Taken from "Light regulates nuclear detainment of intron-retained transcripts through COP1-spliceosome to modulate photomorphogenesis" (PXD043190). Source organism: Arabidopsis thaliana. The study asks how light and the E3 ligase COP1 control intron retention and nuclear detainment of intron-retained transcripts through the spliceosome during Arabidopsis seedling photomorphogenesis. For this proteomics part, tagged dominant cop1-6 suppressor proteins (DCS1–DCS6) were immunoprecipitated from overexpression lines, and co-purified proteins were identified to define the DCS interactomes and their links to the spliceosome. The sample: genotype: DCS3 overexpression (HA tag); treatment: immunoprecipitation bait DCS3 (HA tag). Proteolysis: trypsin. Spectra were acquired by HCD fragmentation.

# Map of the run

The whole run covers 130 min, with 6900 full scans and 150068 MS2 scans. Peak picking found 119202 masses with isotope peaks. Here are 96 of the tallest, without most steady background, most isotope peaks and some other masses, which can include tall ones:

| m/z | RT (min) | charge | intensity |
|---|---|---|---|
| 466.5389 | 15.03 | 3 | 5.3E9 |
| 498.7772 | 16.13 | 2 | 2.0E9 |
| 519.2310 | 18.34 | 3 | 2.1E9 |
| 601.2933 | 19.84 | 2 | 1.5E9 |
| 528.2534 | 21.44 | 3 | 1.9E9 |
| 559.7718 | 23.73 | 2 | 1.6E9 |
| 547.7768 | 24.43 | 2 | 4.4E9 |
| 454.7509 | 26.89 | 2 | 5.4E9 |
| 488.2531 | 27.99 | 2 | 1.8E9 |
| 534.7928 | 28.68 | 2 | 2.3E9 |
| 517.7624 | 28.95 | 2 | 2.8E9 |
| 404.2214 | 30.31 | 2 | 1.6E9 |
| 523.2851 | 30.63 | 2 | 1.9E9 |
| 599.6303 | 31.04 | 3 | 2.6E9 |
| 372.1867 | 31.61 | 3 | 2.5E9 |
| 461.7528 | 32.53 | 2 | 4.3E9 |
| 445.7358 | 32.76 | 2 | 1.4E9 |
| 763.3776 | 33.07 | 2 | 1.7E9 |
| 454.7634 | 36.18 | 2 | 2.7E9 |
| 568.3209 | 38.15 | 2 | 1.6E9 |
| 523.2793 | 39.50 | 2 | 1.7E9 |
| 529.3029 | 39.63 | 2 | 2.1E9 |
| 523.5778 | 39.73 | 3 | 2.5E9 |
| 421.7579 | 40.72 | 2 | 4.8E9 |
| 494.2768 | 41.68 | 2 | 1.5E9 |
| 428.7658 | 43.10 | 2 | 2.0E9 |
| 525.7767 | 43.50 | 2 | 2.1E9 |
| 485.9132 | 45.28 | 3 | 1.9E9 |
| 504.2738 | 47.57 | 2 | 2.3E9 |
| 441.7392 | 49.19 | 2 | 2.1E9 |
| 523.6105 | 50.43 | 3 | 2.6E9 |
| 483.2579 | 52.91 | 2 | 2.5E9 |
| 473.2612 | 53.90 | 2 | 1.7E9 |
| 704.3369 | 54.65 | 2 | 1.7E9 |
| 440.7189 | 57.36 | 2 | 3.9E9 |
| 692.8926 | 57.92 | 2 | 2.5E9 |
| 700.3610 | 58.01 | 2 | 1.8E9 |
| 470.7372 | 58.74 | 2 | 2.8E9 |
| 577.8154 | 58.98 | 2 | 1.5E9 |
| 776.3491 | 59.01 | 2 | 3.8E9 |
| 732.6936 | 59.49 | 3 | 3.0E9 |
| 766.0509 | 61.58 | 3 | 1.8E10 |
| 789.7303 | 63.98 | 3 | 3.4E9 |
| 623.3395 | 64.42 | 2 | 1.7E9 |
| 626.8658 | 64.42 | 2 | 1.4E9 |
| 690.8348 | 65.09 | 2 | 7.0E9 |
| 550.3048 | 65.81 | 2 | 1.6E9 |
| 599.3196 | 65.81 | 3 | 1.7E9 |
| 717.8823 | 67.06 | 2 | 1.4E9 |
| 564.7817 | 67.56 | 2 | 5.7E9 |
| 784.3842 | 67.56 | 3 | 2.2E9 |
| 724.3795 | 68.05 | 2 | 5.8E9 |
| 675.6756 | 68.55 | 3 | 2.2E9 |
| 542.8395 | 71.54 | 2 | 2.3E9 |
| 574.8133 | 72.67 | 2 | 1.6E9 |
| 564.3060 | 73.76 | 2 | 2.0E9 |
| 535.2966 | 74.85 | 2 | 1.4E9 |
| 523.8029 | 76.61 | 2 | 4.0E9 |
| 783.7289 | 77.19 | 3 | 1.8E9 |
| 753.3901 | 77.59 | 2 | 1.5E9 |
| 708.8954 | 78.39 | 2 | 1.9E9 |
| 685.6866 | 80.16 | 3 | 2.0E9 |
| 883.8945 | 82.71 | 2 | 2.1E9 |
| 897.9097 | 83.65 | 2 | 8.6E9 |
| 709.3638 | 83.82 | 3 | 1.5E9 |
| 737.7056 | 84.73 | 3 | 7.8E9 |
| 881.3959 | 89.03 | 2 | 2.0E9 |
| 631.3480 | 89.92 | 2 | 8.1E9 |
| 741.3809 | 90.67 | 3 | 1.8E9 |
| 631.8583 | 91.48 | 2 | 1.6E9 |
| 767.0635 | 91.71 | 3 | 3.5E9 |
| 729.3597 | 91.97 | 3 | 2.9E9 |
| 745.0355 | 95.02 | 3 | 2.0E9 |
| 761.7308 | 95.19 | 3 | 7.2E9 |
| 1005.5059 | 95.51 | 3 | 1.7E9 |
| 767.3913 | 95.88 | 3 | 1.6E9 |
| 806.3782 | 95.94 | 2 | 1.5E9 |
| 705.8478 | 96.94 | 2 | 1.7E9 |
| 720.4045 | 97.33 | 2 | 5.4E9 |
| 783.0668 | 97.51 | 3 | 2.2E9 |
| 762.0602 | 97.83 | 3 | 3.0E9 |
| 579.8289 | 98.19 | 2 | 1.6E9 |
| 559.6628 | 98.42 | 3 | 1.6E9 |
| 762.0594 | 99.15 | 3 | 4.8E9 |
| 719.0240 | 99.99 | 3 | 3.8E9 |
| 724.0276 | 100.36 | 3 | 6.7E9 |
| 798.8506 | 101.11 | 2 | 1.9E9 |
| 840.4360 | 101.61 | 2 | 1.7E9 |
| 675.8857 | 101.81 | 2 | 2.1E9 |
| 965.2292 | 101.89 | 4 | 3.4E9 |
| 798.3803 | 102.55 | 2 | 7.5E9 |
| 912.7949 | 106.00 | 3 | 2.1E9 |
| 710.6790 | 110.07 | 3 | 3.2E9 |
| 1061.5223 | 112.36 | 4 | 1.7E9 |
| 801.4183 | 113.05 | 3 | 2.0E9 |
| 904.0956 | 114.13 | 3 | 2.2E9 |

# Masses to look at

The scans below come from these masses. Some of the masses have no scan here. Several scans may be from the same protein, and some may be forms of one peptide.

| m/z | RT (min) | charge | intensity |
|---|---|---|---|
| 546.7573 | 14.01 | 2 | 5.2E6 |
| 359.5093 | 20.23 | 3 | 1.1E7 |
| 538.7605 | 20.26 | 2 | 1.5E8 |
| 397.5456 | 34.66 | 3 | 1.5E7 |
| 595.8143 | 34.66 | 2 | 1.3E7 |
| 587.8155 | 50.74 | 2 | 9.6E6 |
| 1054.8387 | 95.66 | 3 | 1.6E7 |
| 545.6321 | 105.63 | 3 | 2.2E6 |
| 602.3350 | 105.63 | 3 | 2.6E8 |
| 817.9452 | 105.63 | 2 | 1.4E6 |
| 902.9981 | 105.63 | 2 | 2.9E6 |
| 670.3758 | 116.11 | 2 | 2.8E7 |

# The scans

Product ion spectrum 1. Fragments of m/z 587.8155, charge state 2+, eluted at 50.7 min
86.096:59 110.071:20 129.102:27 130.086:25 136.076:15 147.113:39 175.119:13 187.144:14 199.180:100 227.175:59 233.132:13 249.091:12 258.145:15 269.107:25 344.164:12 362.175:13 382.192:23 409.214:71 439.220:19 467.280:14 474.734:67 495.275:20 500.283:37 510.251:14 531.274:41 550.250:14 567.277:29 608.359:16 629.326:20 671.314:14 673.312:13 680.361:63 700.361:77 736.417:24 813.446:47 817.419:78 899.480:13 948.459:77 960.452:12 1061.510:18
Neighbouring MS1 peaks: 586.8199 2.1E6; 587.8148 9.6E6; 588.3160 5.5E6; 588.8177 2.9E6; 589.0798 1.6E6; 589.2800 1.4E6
Putative peptide: LLMHLQYEK, near certain, 99%
From: DExH-box ATP-dependent RNA helicase DExH12 (BRR2A, Q9SYP1)
Marked peaks:
147.11: y1
439.22: y3
567.28: y4
680.36: y5
817.42: y6
409.21: y6^2+
948.46: y7
474.73: y7^2+
531.27: y8^2+
227.18: b2
495.28: b4
608.36: b5
736.42: b6
899.48: b7
129.10: y1-H2O
130.09: y1-NH3
258.15: y2-H2O
550.25: y4-NH3
199.18: a2
467.28: a4
269.11: int MH
382.19: int LMH
510.25: int MHLQ
86.10: imm(L/I)
110.07: imm(H)
136.08: imm(Y)

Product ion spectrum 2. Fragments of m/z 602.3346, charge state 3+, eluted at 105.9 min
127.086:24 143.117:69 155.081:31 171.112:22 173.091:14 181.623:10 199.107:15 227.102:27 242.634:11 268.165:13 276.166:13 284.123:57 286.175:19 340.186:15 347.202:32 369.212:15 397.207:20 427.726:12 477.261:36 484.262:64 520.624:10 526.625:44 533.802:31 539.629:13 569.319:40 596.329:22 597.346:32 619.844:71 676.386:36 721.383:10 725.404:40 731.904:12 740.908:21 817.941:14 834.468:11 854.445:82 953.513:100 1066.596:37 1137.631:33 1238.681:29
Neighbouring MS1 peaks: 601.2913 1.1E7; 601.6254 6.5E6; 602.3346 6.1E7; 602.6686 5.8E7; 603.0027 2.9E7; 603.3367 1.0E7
Putative peptide: GLGPELTAIVEQLHATR, near certain, 99%
From: DExH-box ATP-dependent RNA helicase DExH12 (BRR2A, Q9SYP1)
Marked peaks:
276.17: y2
347.20: y3
484.26: y4
242.63: y4^2+
597.35: y5
725.40: y6
854.45: y7
427.73: y7^2+
953.51: y8
477.26: y8^2+
1066.60: y9
533.80: y9^2+
1137.63: y10
569.32: y10^2+
1238.68: y11
619.84: y11^2+
676.39: y12^2+
740.91: y13^2+
526.63: y14^3+
817.94: y15^2+
171.11: b2
731.90: y13-H2O^2+
721.38: b8-H2O
834.47: b9-H2O
143.12: a2
596.33: parent-H2O^3+
127.09: int GP-CO
155.08: int GP
173.09: int TA
199.11: int PE-CO
227.10: int PE
268.17: int LGP
284.12: int GPE
286.18: int LTA
340.19: int PEL
397.21: int LGPE

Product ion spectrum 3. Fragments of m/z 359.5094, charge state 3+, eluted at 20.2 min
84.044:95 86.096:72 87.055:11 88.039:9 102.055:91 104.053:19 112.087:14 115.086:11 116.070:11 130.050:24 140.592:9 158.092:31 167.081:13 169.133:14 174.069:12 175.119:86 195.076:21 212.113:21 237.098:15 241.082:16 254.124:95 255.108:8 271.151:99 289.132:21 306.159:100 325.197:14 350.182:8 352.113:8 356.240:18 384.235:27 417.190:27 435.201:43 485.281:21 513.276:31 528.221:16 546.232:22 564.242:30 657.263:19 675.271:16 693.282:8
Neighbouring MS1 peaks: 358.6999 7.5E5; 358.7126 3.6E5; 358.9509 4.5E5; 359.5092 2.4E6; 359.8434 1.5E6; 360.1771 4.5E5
Putative peptide: NRIEEEMR, near certain, 99%
From: DExH-box ATP-dependent RNA helicase DExH12 (BRR2A, Q9SYP1)
Marked peaks:
175.12: y1
306.16: y2
435.20: y3
564.24: y4
693.28: y5
271.15: b2
384.24: b3
513.28: b4
158.09: y1-NH3
289.13: y2-NH3
417.19: y3-H2O
546.23: y4-H2O
675.27: y5-H2O
254.12: b2-NH3
87.06: a1
356.24: a3
485.28: a4
84.04: imm(E-H2O)
86.10: imm(L/I)
102.06: imm(E)
104.05: imm(M)
112.09: imm(R-NH3)

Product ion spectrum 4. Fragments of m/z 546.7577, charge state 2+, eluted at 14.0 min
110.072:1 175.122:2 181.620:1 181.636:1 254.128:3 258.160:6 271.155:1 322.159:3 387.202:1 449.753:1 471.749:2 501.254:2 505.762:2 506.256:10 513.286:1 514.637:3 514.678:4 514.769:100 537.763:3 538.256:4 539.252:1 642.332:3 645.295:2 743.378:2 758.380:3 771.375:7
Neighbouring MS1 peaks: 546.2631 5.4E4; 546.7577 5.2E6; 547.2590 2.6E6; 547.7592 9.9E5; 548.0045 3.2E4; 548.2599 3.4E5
Relative to scan 3, this peptide measures about 15.99 Da heavier. Recurring here: that scan's b2, b4 and y1. Shifted by that mass: that scan's y2 to 322.16.
Putative peptide: NRIEEEM[Oxidation]R, near certain, 99%
From: DExH-box ATP-dependent RNA helicase DExH12 (BRR2A, Q9SYP1)
Marked peaks:
175.12: y1
322.16: y2
271.16: b2
513.29: b4
642.33: b5
771.38: b6
258.16: y2-CH4SO
387.20: y3-CH4SO
645.30: y5-CH4SO
758.38: y6-CH4SO
254.13: b2-NH3
743.38: a6
514.77: parent-CH4SO^2+
537.76: parent-H2O^2+
538.26: parent-NH3^2+

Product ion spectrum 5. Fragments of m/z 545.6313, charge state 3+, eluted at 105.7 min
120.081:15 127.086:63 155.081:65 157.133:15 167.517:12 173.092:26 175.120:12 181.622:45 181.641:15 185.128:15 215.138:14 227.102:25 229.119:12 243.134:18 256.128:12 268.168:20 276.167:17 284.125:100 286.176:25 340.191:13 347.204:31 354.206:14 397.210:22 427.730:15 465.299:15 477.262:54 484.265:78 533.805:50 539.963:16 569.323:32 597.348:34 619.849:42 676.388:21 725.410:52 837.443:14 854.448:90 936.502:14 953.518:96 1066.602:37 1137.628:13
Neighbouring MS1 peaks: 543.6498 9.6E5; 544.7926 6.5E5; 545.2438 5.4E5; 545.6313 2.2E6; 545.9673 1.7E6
Relative to scan 2, the neutral mass is about 170.11 Da lighter. The two peak together, so the shorter may have broken off the longer in the ion source. The peaks in common include scan 2's y8, y8^2+, y9, y9^2+, y10, y10^2+, y11^2+ and y12^2+.
Putative peptide: GPELTAIVEQLHATR, near certain, 99%
From: DExH-box ATP-dependent RNA helicase DExH12 (BRR2A, Q9SYP1)
Marked peaks:
175.12: y1
276.17: y2
347.20: y3
484.27: y4
597.35: y5
725.41: y6
854.45: y7
427.73: y7^2+
953.52: y8
477.26: y8^2+
1066.60: y9
533.81: y9^2+
1137.63: y10
569.32: y10^2+
619.85: y11^2+
676.39: y12^2+
155.08: b2
284.13: b3
397.21: b4
354.21: y6-H2O^2+
936.50: y8-NH3
127.09: a2
256.13: a3
539.96: parent-NH3^3+
157.13: int AI-CO
173.09: int TA
185.13: int AI
215.14: int LT
227.10: int PE
229.12: int VE
243.13: int EL
268.17: int LTA-H2O
286.18: int LTA

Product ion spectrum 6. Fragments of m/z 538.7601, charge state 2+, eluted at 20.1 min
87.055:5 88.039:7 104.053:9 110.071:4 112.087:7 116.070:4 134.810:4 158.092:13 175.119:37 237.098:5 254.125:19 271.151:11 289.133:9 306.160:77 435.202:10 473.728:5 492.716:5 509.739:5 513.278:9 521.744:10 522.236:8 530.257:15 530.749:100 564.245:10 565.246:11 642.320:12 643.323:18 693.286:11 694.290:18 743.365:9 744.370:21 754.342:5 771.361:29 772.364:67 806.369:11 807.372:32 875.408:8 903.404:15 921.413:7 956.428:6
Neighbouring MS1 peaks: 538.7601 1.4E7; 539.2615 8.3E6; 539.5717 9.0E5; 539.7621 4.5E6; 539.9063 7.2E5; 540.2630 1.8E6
The same neutral mass as scan 3, in a different charge state and at about the same time. The peaks in common include scan 3's b2, b4, y1, y2, y3, y4 and y5.
Putative peptide: NRIEEEMR, near certain, 99%
From: DExH-box ATP-dependent RNA helicase DExH12 (BRR2A, Q9SYP1)
Marked peaks:
175.12: y1
306.16: y2
435.20: y3
564.25: y4
693.29: y5
806.37: y6
271.15: b2
513.28: b4
642.32: b5
771.36: b6
158.09: y1-NH3
289.13: y2-NH3
254.13: b2-NH3
754.34: b6-NH3
87.06: a1
743.37: a6
104.05: imm(M)
112.09: imm(R-NH3)

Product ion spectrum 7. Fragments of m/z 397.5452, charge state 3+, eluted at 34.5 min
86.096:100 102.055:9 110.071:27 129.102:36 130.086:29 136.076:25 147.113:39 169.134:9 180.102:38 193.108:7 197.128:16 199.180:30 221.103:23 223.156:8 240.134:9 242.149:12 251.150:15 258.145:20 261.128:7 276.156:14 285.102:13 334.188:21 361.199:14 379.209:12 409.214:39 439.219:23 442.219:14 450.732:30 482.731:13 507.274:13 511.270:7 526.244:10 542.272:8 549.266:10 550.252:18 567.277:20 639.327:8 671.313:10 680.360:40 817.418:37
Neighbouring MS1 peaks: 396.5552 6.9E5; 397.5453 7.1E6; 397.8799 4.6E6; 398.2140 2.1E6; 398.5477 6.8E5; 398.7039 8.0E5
Against scan 1, the neutral mass is about 16.00 Da heavier. Recurring here: scan 1's y1, y3, y4, y5, y6 and y6^2+. Shifted by that mass, divided by the ion's charge: that scan's b4 to 511.27, y7^2+ to 482.73.
Putative peptide: LLM[Oxidation]HLQYEK, near certain, 99%
From: DExH-box ATP-dependent RNA helicase DExH12 (BRR2A, Q9SYP1)
Marked peaks:
147.11: y1
276.16: y2
439.22: y3
567.28: y4
680.36: y5
817.42: y6
409.21: y6^2+
482.73: y7^2+
511.27: b4
129.10: y1-H2O
130.09: y1-NH3
258.15: y2-H2O
549.27: y4-H2O
550.25: y4-NH3
450.73: y7-CH4SO^2+
199.18: a2
223.16: int HL-CO
242.15: int LQ
251.15: int HL
261.13: int LM[Oxidation]
285.10: int M[Oxidation]H
379.21: int HLQ
526.24: int M[Oxidation]HLQ
542.27: int HLQY
86.10: imm(L/I)
102.06: imm(E)
110.07: imm(H)
136.08: imm(Y)

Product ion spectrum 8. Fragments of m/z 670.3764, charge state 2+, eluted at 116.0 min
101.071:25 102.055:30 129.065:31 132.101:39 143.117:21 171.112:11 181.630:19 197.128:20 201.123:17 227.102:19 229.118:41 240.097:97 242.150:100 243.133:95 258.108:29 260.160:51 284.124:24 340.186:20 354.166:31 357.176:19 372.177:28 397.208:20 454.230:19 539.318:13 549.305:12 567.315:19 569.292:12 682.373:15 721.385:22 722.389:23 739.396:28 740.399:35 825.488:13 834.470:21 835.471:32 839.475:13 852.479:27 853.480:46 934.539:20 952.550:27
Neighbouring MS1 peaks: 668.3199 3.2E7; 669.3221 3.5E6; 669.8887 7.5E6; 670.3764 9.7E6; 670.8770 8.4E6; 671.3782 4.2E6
Relative to scan 2, this peptide measures about 465.24 Da lighter. Recurring here: that scan's b2. Shifted by that mass: scan 2's y5 to 132.10 (y1 here), y6 to 260.16 (y2 here).
Putative peptide: GLGPELTAIVEQL, near certain, 99%
From: DExH-box ATP-dependent RNA helicase DExH12 (BRR2A, Q9SYP1)
Marked peaks:
132.10: y1
260.16: y2
171.11: b2
454.23: b5
567.32: b6
739.40: b8
852.48: b9
242.15: y2-H2O
243.13: y2-NH3
372.18: y3-NH3
549.31: b6-H2O
721.39: b8-H2O
834.47: b9-H2O
143.12: a2
539.32: a6
284.12: int GPE
340.19: int PEL
357.18: int VEQ
397.21: int LGPE
101.07: imm(Q)
102.06: imm(E)

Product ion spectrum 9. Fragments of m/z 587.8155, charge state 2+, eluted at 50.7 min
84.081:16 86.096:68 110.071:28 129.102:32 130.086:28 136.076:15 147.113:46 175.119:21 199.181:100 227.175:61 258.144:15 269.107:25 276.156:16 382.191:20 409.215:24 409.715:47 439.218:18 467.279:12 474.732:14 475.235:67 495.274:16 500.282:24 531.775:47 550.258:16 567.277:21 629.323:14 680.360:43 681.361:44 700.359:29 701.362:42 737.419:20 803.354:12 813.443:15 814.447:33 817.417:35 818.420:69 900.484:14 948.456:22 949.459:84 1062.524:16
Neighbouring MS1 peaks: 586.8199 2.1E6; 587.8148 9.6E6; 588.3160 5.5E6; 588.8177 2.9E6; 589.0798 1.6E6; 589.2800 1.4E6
The same precursor as scan 1 and at about the same time. The peaks in common include scan 1's y1, y3, y4, y5, y6, y6^2+, y7 and y7^2+.
Putative peptide: LLMHLQYEK, near certain, 99%
From: DExH-box ATP-dependent RNA helicase DExH12 (BRR2A, Q9SYP1)
Marked peaks:
147.11: y1
276.16: y2
439.22: y3
567.28: y4
680.36: y5
817.42: y6
409.22: y6^2+
948.46: y7
474.73: y7^2+
227.18: b2
495.27: b4
129.10: y1-H2O
130.09: y1-NH3
258.14: y2-H2O
199.18: a2
467.28: a4
269.11: int MH
382.19: int LMH
84.08: imm(K-NH3)
86.10: imm(L/I)
110.07: imm(H)
136.08: imm(Y)

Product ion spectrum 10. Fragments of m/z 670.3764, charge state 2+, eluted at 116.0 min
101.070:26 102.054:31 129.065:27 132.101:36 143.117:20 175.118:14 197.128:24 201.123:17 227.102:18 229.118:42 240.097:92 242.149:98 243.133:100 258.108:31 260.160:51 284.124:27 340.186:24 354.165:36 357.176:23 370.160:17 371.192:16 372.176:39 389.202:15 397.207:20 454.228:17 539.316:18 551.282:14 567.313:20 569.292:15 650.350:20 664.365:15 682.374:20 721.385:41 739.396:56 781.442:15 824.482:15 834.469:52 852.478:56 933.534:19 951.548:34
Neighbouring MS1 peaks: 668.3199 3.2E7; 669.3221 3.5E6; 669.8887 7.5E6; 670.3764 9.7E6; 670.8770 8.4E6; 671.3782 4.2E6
Same precursor as scan 8 and at about the same time. Recurring here: that scan's b5, b6, b8, b9, y1 and y2.
Putative peptide: GLGPELTAIVEQL, near certain, 99%
From: DExH-box ATP-dependent RNA helicase DExH12 (BRR2A, Q9SYP1)
Marked peaks:
132.10: y1
260.16: y2
389.20: y3
454.23: b5
567.31: b6
739.40: b8
852.48: b9
951.55: b10
242.15: y2-H2O
243.13: y2-NH3
371.19: y3-H2O
372.18: y3-NH3
650.35: b7-H2O
721.39: b8-H2O
834.47: b9-H2O
933.53: b10-H2O
143.12: a2
539.32: a6
824.48: a9
201.12: int VE-CO
227.10: int PE
229.12: int VE
240.10: int EQ-H2O
258.11: int EQ
284.12: int GPE
340.19: int PEL
357.18: int VEQ
397.21: int LGPE
101.07: imm(Q)
102.05: imm(E)

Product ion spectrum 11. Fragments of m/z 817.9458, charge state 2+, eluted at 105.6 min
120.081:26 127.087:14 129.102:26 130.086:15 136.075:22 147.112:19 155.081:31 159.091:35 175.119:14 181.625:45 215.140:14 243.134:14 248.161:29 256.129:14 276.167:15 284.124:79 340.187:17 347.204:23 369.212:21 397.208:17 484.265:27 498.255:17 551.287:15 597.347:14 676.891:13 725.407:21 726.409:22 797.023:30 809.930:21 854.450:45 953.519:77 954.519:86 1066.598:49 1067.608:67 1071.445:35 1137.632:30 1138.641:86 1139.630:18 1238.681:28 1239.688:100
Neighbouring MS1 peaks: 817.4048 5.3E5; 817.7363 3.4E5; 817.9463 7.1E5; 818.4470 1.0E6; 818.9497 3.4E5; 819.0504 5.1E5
The same neutral mass as scan 5, in a different charge state and at about the same time. Recurring here: scan 5's y3, y4, y5, y6, y7, y8, y9 and y10.
Putative peptide: GPELTAIVEQLHATR, near certain, 99%
From: DExH-box ATP-dependent RNA helicase DExH12 (BRR2A, Q9SYP1)
Marked peaks:
175.12: y1
276.17: y2
347.20: y3
484.27: y4
597.35: y5
725.41: y6
854.45: y7
953.52: y8
1066.60: y9
1137.63: y10
1238.68: y11
155.08: b2
284.12: b3
397.21: b4
498.26: b5
551.29: b6-H2O
127.09: a2
256.13: a3
369.21: a4
215.14: int LT
243.13: int EL
340.19: int PEL
954.52: y8 isotope

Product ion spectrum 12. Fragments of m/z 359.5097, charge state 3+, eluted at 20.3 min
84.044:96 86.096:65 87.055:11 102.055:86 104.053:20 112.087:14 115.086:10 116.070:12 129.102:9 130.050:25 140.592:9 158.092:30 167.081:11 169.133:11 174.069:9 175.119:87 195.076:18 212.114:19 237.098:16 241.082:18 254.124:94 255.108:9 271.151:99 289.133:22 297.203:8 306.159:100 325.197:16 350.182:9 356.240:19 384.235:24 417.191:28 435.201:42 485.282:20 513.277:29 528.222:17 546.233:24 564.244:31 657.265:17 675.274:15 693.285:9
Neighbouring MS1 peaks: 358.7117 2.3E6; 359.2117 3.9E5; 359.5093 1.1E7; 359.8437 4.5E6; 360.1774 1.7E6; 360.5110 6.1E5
Same precursor as scan 3 and at about the same time. Shared peaks include scan 3's b2, b3, b4, y1, y2, y3, y4 and y5.
Putative peptide: NRIEEEMR, near certain, 99%
From: DExH-box ATP-dependent RNA helicase DExH12 (BRR2A, Q9SYP1)
Marked peaks:
175.12: y1
306.16: y2
435.20: y3
564.24: y4
693.29: y5
271.15: b2
384.24: b3
513.28: b4
158.09: y1-NH3
289.13: y2-NH3
417.19: y3-H2O
546.23: y4-H2O
675.27: y5-H2O
254.12: b2-NH3
87.06: a1
356.24: a3
485.28: a4
84.04: imm(E-H2O)
86.10: imm(L/I)
102.06: imm(E)
104.05: imm(M)
112.09: imm(R-NH3)

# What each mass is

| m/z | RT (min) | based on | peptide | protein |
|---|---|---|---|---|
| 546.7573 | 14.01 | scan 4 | NRIEEEM[Oxidation]R | BRR2A |
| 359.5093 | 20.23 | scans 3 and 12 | NRIEEEMR | BRR2A |
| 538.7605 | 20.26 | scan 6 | NRIEEEMR | BRR2A |
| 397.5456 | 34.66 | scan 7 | LLM[Oxidation]HLQYEK | BRR2A |
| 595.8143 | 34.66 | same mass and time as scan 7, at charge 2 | LLM[Oxidation]HLQYEK | BRR2A |
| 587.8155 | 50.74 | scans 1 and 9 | LLMHLQYEK | BRR2A |
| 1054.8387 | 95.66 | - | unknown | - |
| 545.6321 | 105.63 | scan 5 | GPELTAIVEQLHATR | BRR2A |
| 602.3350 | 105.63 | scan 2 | GLGPELTAIVEQLHATR | BRR2A |
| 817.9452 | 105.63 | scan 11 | GPELTAIVEQLHATR | BRR2A |
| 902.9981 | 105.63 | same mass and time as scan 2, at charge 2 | GLGPELTAIVEQLHATR | BRR2A |
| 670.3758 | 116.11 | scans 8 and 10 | GLGPELTAIVEQL | BRR2A |

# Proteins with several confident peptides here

- Scans 1, 2, 3, 4, 5, 6, 7, 8, 9, 10, 11 and 12: 5 peptides of DExH-box ATP-dependent RNA helicase DExH12 (BRR2A, Q9SYP1). These scans cover residues 319-327 and 357-381 of its 2171 residues.